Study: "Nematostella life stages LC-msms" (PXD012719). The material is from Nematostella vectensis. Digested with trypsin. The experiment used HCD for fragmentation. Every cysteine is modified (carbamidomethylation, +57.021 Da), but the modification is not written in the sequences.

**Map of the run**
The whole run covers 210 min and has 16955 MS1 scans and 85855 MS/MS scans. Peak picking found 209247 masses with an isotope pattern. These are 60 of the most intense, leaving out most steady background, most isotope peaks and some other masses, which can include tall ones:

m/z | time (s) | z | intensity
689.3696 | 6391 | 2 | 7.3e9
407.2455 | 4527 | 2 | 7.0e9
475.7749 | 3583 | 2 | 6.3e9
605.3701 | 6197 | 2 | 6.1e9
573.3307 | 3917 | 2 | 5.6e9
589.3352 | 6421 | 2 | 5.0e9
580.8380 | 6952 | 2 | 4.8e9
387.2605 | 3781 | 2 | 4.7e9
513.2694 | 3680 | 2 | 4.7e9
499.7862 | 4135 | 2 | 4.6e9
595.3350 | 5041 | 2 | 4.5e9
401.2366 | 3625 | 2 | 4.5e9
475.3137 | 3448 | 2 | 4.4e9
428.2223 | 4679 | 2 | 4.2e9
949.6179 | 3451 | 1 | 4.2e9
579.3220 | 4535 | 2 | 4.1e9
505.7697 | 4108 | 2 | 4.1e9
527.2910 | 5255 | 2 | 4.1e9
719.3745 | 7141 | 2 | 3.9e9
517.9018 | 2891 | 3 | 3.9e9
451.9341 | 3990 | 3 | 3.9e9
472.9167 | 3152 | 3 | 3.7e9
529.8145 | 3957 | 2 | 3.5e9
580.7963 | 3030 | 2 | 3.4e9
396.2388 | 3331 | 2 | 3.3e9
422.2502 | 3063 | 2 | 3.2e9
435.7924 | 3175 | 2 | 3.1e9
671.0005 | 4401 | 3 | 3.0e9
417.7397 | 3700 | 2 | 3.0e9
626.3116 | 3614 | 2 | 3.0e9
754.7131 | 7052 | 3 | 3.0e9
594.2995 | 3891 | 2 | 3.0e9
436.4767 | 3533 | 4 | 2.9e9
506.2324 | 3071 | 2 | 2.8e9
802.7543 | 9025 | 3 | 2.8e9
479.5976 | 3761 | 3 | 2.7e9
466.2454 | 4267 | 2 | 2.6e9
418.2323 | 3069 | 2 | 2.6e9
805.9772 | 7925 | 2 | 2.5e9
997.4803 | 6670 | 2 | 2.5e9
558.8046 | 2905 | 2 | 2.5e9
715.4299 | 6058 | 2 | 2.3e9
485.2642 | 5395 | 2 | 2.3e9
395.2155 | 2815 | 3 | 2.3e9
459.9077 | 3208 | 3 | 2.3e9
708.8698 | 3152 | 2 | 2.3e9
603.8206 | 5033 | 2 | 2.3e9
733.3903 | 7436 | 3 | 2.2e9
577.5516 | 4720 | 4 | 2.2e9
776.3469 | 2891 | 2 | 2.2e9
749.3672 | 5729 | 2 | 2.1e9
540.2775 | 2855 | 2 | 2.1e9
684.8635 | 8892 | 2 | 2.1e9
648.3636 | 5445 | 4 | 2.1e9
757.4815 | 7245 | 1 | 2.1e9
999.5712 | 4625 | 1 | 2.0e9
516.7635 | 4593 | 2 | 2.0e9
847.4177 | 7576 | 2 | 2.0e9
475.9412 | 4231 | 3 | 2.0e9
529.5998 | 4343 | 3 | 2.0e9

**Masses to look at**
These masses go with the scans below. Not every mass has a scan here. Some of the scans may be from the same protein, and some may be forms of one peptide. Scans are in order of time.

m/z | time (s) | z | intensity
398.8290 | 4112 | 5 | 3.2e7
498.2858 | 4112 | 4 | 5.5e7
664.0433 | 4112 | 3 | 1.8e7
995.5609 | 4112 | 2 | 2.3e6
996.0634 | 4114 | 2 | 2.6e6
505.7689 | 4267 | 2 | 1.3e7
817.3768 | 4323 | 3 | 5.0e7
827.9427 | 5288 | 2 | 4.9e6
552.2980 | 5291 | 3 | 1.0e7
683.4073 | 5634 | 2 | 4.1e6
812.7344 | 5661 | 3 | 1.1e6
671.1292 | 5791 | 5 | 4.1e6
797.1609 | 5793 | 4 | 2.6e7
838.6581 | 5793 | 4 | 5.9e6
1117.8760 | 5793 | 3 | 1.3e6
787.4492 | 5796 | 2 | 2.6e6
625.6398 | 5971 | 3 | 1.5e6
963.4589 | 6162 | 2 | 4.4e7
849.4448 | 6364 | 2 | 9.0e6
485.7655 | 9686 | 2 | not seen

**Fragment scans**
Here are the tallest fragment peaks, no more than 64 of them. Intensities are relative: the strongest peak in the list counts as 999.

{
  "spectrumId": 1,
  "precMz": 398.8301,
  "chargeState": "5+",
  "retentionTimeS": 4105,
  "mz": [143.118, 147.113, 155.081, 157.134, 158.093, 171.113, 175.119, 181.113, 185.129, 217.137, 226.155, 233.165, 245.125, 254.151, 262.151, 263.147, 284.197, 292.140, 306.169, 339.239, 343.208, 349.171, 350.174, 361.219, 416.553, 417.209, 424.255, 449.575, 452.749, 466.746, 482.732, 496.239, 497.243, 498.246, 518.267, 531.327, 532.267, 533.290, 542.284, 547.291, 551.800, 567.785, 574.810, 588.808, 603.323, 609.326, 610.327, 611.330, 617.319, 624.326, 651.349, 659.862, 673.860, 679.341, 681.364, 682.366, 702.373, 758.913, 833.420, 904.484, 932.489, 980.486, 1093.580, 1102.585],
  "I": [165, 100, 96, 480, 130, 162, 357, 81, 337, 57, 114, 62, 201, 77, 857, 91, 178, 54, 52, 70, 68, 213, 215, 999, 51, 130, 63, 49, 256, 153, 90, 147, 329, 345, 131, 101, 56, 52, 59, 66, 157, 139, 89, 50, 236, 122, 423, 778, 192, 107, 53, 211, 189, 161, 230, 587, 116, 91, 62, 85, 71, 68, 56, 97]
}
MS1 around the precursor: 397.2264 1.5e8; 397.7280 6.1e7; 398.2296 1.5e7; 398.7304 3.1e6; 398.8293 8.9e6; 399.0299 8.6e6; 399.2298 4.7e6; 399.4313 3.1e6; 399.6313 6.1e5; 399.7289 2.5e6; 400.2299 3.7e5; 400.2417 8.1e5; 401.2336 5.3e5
Assignment: IGIMPGHIHHPGVIGIVSR - 0.99
Protein: Succinate--CoA ligase [ADP/GDP-forming] subunit alpha, mitochondrial (NEMVEDRAFT_v1g246109, A7SLY9)
Peak labels:
ion	m/z
a2	143.118
y1-NH3	158.093
b2	171.113
y1	175.119
y3(2+)	181.113
y2-NH3	245.125
int PGV	254.151
y2	262.151
b3	284.197
int PGH	292.140
y3-H2O	343.208
y3	361.219
b12(3+)	416.553
int PGVIG	424.255
b13(3+)	449.575
y5	531.327
int PGHIH	542.284
b10(2+)	547.291
b12(2+)	624.326
b13(2+)	673.860
int PGHIHH	679.341
b15(2+)	758.913
b10	1093.580

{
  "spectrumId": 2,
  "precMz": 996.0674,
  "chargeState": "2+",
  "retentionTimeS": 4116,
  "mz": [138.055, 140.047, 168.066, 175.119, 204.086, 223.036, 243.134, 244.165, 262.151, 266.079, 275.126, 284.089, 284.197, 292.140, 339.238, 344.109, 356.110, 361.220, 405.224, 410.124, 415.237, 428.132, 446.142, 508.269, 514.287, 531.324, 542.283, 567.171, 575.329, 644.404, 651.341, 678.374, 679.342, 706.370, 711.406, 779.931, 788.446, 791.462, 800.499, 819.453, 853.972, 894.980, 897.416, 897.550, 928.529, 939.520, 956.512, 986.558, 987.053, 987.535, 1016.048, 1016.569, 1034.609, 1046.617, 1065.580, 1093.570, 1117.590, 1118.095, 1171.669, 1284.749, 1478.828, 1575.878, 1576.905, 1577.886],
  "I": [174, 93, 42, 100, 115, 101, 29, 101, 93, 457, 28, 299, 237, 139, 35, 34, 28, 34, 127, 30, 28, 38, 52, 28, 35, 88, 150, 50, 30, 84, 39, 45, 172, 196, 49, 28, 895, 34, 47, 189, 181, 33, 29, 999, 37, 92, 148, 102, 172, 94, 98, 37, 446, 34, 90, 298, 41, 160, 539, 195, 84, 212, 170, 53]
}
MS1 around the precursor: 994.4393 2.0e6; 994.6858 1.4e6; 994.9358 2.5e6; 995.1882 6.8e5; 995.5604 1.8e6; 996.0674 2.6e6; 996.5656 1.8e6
Assignment: IGIMPGHIHHPGVIGIVSR via the M+1 peak - 0.99
Protein: Succinate--CoA ligase [ADP/GDP-forming] subunit alpha, mitochondrial (NEMVEDRAFT_v1g246109, A7SLY9)
Peak labels:
ion	m/z
y1	175.119
y2	262.151
int HH	275.126
b3	284.197
int PGH	292.140
y3	361.220
int PGHI	405.224
b4	415.237
y5	531.324
int PGHIH	542.283
y6	644.404
a7	678.374
int PGHIHH	679.342
b7	706.370
y13(2+)	711.406
y15-NH3(2+)	779.931
y15(2+)	788.446
a8	791.462
y8	800.499
b8	819.453
y16(2+)	853.972
y9	897.550
b9	956.512
precursor-H2O(2+)	986.558
precursor-NH3(2+)	987.053
y10	1034.609
a10	1065.580
b10	1093.570
y11	1171.669
y12	1284.749
y14	1478.828
y15	1575.878

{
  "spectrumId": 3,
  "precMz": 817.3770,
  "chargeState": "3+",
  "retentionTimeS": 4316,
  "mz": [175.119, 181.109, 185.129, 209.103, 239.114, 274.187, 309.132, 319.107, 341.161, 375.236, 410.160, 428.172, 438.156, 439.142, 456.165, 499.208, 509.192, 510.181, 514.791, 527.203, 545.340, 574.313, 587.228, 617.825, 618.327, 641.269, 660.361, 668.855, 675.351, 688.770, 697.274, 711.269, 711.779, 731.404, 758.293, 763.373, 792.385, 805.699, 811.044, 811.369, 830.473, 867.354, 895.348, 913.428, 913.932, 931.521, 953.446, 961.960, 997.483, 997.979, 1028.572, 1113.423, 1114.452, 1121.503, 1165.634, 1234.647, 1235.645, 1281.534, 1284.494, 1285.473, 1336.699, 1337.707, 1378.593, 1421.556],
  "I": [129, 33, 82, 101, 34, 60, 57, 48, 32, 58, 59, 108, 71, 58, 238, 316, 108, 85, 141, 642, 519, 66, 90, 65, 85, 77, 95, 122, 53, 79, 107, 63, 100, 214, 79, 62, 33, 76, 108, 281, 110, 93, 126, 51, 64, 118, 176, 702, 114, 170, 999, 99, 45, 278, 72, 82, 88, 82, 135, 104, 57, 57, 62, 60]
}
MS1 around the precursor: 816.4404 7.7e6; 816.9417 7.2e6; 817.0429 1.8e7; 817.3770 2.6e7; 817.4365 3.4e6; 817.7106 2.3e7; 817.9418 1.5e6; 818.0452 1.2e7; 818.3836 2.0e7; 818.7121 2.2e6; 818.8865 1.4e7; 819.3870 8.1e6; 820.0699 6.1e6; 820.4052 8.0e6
Assignment: CGTHAPGWMDGNHPTVADGIVTR via the M+1 peak - 0.90
Protein: a variant or close relative of UMOD/GP2/OIT3-like D8C domain-containing protein (NEMVEDRAFT_v1g200164, A7RPI2)
Peak labels:
ion	m/z
y1	175.119
int HA-CO	181.109
int HA	209.103
int TH	239.114
int GNH	309.132
b3	319.107
int PGW	341.161
y3	375.236
a4	428.172
b4-H2O	438.156
b4	456.165
a5	499.208
b5-H2O	509.192
y10(2+)	514.791
b5	527.203
y5	545.340
y11-H2O(2+)	574.313
int PGWMD	587.228
y6	660.361
y13(2+)	668.855
b13(2+)	711.269
y7	731.404
precursor-H2O(3+)	811.044
precursor-NH3(3+)	811.369
y8	830.473
b8	867.354
y17(2+)	913.428
y17(2+)+i	913.932
y9	931.521
y18-NH3(2+)	953.446
y18(2+)	961.960
y19(2+)	997.483
y19(2+)+i	997.979
y10	1028.572
b10	1113.423
y11	1165.634
b12	1284.494
y13	1336.699
y13+i	1337.707
b13	1421.556

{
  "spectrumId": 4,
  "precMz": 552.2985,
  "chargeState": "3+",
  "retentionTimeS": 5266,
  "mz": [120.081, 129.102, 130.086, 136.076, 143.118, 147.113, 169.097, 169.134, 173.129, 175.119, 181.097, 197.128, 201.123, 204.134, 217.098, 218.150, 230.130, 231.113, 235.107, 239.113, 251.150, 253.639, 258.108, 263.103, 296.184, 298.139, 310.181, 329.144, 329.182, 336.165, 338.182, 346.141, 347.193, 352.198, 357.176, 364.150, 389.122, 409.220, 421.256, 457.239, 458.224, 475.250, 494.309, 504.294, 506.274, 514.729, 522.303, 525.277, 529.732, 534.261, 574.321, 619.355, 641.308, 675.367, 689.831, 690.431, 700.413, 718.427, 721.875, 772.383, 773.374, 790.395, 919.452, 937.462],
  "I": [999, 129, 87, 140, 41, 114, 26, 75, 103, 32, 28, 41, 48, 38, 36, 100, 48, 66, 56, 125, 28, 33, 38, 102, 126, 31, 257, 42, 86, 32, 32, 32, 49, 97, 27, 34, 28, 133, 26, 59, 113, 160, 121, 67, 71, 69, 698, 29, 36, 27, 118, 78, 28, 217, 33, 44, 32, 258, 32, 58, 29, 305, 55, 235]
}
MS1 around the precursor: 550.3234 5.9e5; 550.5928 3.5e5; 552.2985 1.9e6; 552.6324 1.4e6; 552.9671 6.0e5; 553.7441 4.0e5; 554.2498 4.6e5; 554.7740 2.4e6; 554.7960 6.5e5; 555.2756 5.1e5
Assignment: THLGLPVFDTVQEAK - 0.99
Protein: Succinate--CoA ligase [ADP/GDP-forming] subunit alpha, mitochondrial (NEMVEDRAFT_v1g246109, A7SLY9)
Peak labels:
ion	m/z
Imm-F	120.081
y1-H2O	129.102
y1-NH3	130.086
y1	147.113
int PV-CO	169.134
int PV	197.128
y2-NH3	201.123
y2	218.150
int FD-CO	235.107
b2	239.113
int HL	251.150
int QE	258.108
int FD	263.103
b6(2+)	310.181
int QEA	329.144
y3-H2O	329.182
int FDT-H2O	346.141
y3	347.193
b3	352.198
int VQE	357.176
int FDT	364.150
b4	409.220
int HLGL	421.256
y4-H2O	457.239
y4-NH3	458.224
y4	475.250
a5	494.309
b5-H2O	504.294
b5	522.303
y5	574.321
b6	619.355
y6	675.367
a7	690.431
b7-H2O	700.413
b7	718.427
y7-H2O	772.383
y7-NH3	773.374
y7	790.395
y8-H2O	919.452
y8	937.462

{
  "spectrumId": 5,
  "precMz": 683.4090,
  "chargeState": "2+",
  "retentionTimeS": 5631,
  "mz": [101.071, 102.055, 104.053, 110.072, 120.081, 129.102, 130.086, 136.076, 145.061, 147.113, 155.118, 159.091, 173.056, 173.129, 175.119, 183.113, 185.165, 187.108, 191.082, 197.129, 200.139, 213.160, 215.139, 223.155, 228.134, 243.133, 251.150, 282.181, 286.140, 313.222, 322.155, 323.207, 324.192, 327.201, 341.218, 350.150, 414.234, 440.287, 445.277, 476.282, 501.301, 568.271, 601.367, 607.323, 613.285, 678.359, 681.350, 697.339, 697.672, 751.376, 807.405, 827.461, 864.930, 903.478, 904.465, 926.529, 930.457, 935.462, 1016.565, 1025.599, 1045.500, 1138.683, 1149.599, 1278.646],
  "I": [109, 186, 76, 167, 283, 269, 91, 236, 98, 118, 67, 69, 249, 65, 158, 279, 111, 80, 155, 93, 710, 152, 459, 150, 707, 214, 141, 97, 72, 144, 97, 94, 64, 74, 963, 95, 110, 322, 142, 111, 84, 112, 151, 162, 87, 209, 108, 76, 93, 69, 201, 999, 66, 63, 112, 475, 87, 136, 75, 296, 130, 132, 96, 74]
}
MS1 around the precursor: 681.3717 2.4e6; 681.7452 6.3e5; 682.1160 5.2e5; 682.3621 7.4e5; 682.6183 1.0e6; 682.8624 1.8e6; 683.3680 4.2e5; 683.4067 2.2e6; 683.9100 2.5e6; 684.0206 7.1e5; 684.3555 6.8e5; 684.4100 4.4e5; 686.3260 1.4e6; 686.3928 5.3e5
Assignment: NLLVVPEGVGQIK - 0.99
Protein: Complement component C3 (NvC3-1, B9X080)
Peak labels:
ion	m/z
Imm-Q	101.071
Imm-E	102.055
y1-H2O	129.102
y1-NH3	130.086
y1	147.113
int LV-CO	185.165
int VP	197.129
a2	200.139
int LV	213.160
b2	228.134
int EGV	286.140
a3	313.222
b3-H2O	323.207
b3-NH3	324.192
b3	341.218
y8(2+)	414.234
b4	440.287
y4	445.277
int PEGVGQ	568.271
y6	601.367
y8	827.461
y9	926.529
y10	1025.599
y11	1138.683

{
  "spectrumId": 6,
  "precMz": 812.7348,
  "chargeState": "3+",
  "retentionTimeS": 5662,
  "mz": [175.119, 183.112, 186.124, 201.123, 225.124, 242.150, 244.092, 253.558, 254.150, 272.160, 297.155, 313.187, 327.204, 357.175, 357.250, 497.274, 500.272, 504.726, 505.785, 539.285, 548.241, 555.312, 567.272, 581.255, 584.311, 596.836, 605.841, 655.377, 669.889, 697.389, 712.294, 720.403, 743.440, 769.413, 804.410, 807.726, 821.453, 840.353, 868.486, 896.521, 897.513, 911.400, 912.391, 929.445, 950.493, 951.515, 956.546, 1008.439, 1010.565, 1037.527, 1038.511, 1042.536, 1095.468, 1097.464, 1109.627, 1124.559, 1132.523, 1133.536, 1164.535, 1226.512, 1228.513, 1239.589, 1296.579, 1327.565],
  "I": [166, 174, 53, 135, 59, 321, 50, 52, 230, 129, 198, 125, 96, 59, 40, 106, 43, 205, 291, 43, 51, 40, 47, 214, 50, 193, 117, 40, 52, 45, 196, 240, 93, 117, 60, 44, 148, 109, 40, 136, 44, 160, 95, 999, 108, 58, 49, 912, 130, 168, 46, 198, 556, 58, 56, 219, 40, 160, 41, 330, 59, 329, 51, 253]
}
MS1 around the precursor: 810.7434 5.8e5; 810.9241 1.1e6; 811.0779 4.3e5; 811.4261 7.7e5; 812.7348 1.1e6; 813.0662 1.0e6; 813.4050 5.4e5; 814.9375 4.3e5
Assignment: IQALKDAGVNVTMSPAQMGSMMR - 0.99
Protein: Succinate--CoA ligase [ADP/GDP-forming] subunit alpha, mitochondrial (NEMVEDRAFT_v1g246109, A7SLY9)
Peak labels:
ion	m/z
y1	175.119
int VT-H2O	183.112
int VT	201.123
b2-NH3	225.124
b2	242.150
int DAG	244.092
int PAQ	297.155
b3	313.187
b10-NH3(2+)	497.274
y9(2+)	504.726
b10(2+)	505.785
y10(2+)	548.241
b11(2+)	555.312
y5	581.255
b12-H2O(2+)	596.836
b12(2+)	605.841
y6	712.294
y7	840.353
b9	896.521
y8	911.400
y9	1008.439
b10	1010.565
y10	1095.468
b11	1109.627
y11	1226.512
y12	1327.565

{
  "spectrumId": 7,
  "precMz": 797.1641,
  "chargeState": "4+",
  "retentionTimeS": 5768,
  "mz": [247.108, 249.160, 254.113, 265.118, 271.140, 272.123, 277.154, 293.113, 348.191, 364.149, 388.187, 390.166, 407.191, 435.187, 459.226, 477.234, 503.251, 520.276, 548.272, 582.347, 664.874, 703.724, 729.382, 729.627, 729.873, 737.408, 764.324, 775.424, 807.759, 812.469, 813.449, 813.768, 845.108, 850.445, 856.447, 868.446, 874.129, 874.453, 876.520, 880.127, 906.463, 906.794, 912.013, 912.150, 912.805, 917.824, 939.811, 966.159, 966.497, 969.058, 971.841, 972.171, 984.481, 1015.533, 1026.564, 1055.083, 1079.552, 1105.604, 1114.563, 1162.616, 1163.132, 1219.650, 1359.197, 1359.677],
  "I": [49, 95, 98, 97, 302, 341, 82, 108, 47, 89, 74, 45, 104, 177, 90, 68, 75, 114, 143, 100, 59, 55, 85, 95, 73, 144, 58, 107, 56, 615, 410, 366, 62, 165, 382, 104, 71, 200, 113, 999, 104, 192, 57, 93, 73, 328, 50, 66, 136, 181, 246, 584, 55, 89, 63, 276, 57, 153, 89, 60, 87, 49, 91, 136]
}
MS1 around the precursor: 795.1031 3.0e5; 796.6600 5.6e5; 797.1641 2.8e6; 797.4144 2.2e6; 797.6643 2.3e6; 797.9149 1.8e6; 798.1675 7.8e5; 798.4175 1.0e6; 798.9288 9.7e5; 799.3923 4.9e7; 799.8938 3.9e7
Assignment: AAEYLAENNTGDNAKPVVSFIAGVTAPPGRR - 0.90
Protein: Succinate--CoA ligase [ADP/GDP-forming] subunit alpha, mitochondrial (NEMVEDRAFT_v1g246109, A7SLY9)
Peak labels:
ion	m/z
int YL-CO	249.160
b3-H2O	254.113
int EY-CO	265.118
b3	272.123
int YL	277.154
int EY	293.113
int YLA	348.191
int AEY	364.149
a4	407.191
b4	435.187
int AEYL	477.234
a5	520.276
b5	548.272
y5	582.347
y13(2+)	664.874
y21(3+)	703.724
y28(4+)	729.382
y28(4+)+i	729.627
y28(4+)+2i	729.873
y22(3+)	737.408
y23(3+)	775.424
y16(2+)	812.469
y25(3+)	856.447
y17(2+)	876.520
y26(3+)	880.127
y27(3+)	917.824
y19(2+)	969.058
y28(3+)	972.171
y20(2+)	1026.564
y21(2+)	1055.083
y22(2+)	1105.604
y23(2+)	1162.616
y24(2+)	1219.650

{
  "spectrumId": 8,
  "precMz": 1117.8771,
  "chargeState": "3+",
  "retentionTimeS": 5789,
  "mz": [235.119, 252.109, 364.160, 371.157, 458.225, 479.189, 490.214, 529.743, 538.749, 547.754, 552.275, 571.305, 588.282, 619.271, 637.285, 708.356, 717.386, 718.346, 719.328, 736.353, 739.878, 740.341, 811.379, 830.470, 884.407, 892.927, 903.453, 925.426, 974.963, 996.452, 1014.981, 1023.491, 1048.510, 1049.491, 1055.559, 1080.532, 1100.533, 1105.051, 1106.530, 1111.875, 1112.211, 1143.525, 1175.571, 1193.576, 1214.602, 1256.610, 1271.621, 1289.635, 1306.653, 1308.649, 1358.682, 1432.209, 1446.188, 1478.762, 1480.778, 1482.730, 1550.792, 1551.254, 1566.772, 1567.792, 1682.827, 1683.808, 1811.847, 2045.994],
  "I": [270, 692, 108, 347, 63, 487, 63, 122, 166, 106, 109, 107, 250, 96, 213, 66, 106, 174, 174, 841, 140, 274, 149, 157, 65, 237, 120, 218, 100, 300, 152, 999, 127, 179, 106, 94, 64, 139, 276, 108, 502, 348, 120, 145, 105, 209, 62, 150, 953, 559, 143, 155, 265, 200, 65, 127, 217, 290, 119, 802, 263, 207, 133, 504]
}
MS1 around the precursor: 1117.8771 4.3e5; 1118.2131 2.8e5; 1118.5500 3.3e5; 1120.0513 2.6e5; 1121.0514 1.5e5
Assignment: HNHTFVPSSSVIPHEDPTLLFANAGMNQYK - 0.99
Protein: Alanine--tRNA ligase (NEMVEDRAFT_v1g189992, A7SHU9)
Peak labels:
ion	m/z
int PH	235.119
b2	252.109
int PHE	364.160
b3-H2O	371.157
int PSSSV	458.225
int PHED	479.189
b4	490.214
b10-H2O(2+)	538.749
b10(2+)	547.754
y4	552.275
int PSSSVI	571.305
b11-H2O(2+)	588.282
b5-H2O	619.271
b5	637.285
a6	708.356
b6-H2O	718.346
b6-NH3	719.328
b6	736.353
y6	740.341
y7	811.379
b16-NH3(2+)	884.407
b16(2+)	892.927
y8	925.426
y17(2+)	974.963
y9	996.452
y18-NH3(2+)	1014.981
y18(2+)	1023.491
b19(2+)	1048.510
b20(2+)	1105.051
precursor-H2O(3+)	1111.875
precursor-NH3(3+)	1112.211
y10	1143.525
b11-H2O	1175.571
b11	1193.576
y11	1256.610
b12-NH3	1289.635
b12	1306.653
y24(2+)	1308.649
y28(2+)	1550.792
y14	1567.792
y15	1682.827
y16	1811.847
y18	2045.994

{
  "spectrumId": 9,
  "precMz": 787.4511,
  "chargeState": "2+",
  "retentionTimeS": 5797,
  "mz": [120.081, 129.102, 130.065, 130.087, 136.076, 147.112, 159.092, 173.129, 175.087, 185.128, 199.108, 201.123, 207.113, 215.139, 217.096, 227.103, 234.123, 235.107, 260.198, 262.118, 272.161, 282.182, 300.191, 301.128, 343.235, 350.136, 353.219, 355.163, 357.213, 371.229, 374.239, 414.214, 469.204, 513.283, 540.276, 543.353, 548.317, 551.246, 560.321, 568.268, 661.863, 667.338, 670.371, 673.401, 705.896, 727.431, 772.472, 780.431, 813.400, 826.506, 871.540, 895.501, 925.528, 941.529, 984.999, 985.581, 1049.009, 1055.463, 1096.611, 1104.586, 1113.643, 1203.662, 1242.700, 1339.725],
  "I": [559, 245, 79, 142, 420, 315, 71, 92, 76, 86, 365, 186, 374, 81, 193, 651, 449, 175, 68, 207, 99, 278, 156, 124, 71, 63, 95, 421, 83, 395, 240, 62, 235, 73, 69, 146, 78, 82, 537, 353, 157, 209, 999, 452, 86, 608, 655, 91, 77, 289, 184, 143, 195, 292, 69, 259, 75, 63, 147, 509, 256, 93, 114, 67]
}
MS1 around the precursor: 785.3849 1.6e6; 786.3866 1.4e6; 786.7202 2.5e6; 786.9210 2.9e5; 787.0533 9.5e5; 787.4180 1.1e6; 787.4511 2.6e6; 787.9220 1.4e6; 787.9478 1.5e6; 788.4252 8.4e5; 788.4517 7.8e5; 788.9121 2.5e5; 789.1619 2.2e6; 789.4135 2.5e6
Assignment: VSIAVYDVPSPVTVK - 0.90
Protein: Complement component C3 (NvC3-1, B9X080)
Peak labels:
ion	m/z
y1-H2O	129.102
y1-NH3	130.087
Imm-Y	136.076
y1	147.112
int SIA	272.161
b3-H2O	282.182
b3	300.191
a4	343.235
b4-H2O	353.219
b4	371.229
y5	543.353
y7	727.431
y8	826.506
y9	941.529
y10	1104.586
y11	1203.662
Likely interfering peptide: YAPEQNVVIWNIK (2+), giving b2 235.107, y2 260.198, y3 374.239, y4 560.321, y5 673.401, y6 772.472, y7 871.540, y8 985.581, y9 1113.643

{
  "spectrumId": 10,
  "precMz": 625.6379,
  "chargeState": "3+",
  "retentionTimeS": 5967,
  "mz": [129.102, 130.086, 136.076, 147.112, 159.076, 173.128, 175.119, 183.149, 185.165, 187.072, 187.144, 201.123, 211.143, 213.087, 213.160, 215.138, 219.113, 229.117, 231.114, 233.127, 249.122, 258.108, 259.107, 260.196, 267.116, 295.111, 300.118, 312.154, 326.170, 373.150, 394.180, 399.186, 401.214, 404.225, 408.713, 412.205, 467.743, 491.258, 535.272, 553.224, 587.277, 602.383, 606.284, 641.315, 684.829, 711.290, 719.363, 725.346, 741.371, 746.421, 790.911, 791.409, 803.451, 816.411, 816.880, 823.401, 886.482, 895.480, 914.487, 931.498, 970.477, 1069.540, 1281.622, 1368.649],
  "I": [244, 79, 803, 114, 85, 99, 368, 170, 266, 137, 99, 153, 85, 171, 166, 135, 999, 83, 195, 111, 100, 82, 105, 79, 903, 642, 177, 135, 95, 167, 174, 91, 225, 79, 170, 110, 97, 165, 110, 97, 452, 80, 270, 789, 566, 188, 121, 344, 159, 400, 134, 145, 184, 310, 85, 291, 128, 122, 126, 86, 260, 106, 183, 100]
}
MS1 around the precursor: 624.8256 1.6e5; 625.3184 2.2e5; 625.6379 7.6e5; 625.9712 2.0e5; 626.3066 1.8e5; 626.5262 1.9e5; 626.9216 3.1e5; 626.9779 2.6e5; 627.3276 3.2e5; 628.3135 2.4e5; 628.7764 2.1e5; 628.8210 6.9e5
Assignment: YMVISPDVFHVGEPER - 0.90
Protein: Complement component C3 (NvC3-1, B9X080)
Peak labels:
ion	m/z
Imm-Y	136.076
int GE-CO	159.076
int IS-CO	173.128
y1	175.119
int VI-CO	185.165
int GE	187.072
int IS	201.123
int PD	213.087
int VI	213.160
int MV	231.114
a2	267.116
b2	295.111
int SPD	300.118
int PDV	312.154
b3	394.180
int SPDV	399.186
y3	401.214
y7(2+)	412.205
y9(2+)	535.272
y5	587.277
y11(2+)	641.315
y12(2+)	684.829
y13(2+)	741.371
y14(2+)	790.911
y14(2+)+i	791.409
y7	823.401
y8	970.477
y9	1069.540
y11	1281.622
y12	1368.649

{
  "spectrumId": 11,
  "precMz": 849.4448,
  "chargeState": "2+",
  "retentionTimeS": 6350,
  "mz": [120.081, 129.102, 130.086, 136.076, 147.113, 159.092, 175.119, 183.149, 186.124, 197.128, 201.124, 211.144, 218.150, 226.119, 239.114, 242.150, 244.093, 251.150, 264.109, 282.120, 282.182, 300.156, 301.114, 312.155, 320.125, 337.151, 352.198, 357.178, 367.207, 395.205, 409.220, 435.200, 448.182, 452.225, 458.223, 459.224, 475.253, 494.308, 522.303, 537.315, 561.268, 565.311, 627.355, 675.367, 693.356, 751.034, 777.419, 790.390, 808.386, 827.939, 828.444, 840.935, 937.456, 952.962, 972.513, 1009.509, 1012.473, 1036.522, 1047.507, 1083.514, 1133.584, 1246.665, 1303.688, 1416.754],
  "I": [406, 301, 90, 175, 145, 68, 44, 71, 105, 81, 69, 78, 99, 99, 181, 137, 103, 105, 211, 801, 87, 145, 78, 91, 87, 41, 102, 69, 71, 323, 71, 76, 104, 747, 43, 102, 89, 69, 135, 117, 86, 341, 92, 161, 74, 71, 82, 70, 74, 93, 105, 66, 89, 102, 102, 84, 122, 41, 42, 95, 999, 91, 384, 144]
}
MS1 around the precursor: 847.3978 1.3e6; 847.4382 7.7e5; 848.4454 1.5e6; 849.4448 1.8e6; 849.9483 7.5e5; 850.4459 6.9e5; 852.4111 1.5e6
Relative to scan 4, this peptide measures about 43.00 Da heavier. Recurring here: scan 4's y1, y2, y4, y6, y7 and y8. Moved by the same mass: that scan's b2 to 282.120, b3 to 395.205, b4 to 452.225, b5 to 565.311.
Assignment: [Carbamyl]-THLGLPVFDTVQEAK - 0.90
Protein: Succinate--CoA ligase [ADP/GDP-forming] subunit alpha, mitochondrial (NEMVEDRAFT_v1g246109, A7SLY9)
Peak labels:
ion	m/z
Imm-F	120.081
y1-H2O	129.102
y1-NH3	130.086
y1	147.113
int LP-CO	183.149
int PV	197.128
y2-NH3	201.124
int LP	211.144
y2	218.150
int HL	251.150
b2-H2O	264.109
b2	282.120
int VQE	357.178
a3	367.207
b3	395.205
b4	452.225
y4-NH3	458.223
int PVFD	459.224
y4	475.253
a5	537.315
b5	565.311
y6	675.367
y14(2+)	777.419
y7	790.390
precursor-NH3(2+)	840.935
y8	937.456
y9	1036.522
y10	1133.584
y11	1246.665
y12	1303.688

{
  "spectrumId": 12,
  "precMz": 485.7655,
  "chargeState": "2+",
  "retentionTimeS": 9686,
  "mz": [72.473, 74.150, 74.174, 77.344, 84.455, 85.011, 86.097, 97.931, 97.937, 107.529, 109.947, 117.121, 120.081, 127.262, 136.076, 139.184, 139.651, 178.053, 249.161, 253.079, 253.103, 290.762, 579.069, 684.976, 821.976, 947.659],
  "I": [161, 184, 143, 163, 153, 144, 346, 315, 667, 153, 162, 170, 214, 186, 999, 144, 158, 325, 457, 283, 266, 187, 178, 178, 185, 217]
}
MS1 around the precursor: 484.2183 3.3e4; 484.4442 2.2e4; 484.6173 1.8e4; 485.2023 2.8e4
Assignment: no peptide assigned

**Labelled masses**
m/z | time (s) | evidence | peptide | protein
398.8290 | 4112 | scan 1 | IGIMPGHIHHPGVIGIVSR | Succinate--CoA ligase [ADP/GDP-forming] subunit alpha, mitochondrial (A7SLY9)
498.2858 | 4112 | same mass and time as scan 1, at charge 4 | IGIMPGHIHHPGVIGIVSR | Succinate--CoA ligase [ADP/GDP-forming] subunit alpha, mitochondrial (A7SLY9)
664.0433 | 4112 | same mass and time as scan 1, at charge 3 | IGIMPGHIHHPGVIGIVSR | Succinate--CoA ligase [ADP/GDP-forming] subunit alpha, mitochondrial (A7SLY9)
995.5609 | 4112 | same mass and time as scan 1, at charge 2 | IGIMPGHIHHPGVIGIVSR | Succinate--CoA ligase [ADP/GDP-forming] subunit alpha, mitochondrial (A7SLY9)
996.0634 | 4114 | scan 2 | IGIMPGHIHHPGVIGIVSR via the M+1 peak | Succinate--CoA ligase [ADP/GDP-forming] subunit alpha, mitochondrial (A7SLY9)
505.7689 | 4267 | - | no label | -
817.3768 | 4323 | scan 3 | CGTHAPGWMDGNHPTVADGIVTR via the M+1 peak | a variant or close relative of UMOD/GP2/OIT3-like D8C domain-containing protein (A7RPI2)
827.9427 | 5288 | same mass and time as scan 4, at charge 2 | THLGLPVFDTVQEAK | Succinate--CoA ligase [ADP/GDP-forming] subunit alpha, mitochondrial (A7SLY9)
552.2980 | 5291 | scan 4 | THLGLPVFDTVQEAK | Succinate--CoA ligase [ADP/GDP-forming] subunit alpha, mitochondrial (A7SLY9)
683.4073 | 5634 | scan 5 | NLLVVPEGVGQIK | NvC3-1
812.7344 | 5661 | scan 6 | IQALKDAGVNVTMSPAQMGSMMR | Succinate--CoA ligase [ADP/GDP-forming] subunit alpha, mitochondrial (A7SLY9)
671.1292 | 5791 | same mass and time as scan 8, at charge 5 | HNHTFVPSSSVIPHEDPTLLFANAGMNQYK | Alanine--tRNA ligase (A7SHU9)
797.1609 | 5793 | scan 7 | AAEYLAENNTGDNAKPVVSFIAGVTAPPGRR | Succinate--CoA ligase [ADP/GDP-forming] subunit alpha, mitochondrial (A7SLY9)
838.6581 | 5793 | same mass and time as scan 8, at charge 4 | HNHTFVPSSSVIPHEDPTLLFANAGMNQYK | Alanine--tRNA ligase (A7SHU9)
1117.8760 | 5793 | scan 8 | HNHTFVPSSSVIPHEDPTLLFANAGMNQYK | Alanine--tRNA ligase (A7SHU9)
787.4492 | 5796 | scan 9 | VSIAVYDVPSPVTVK | NvC3-1
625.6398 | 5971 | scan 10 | YMVISPDVFHVGEPER | NvC3-1
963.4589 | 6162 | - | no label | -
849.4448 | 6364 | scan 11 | [Carbamyl]-THLGLPVFDTVQEAK | Succinate--CoA ligase [ADP/GDP-forming] subunit alpha, mitochondrial (A7SLY9)
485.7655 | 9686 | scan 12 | no label | -

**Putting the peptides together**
- Scans 1, 2, 4, 6, 7 and 11: 4 peptides of Succinate--CoA ligase [ADP/GDP-forming] subunit alpha, mitochondrial (NEMVEDRAFT_v1g246109, A7SLY9). These scans cover residues 74-88, 163-181, 246-276 and 295-317 of its 331 residues.
- Scans 5, 9 and 10: 3 peptides of Complement component C3 (NvC3-1, B9X080). These scans cover residues 20-50 and 920-932 of its 1708 residues.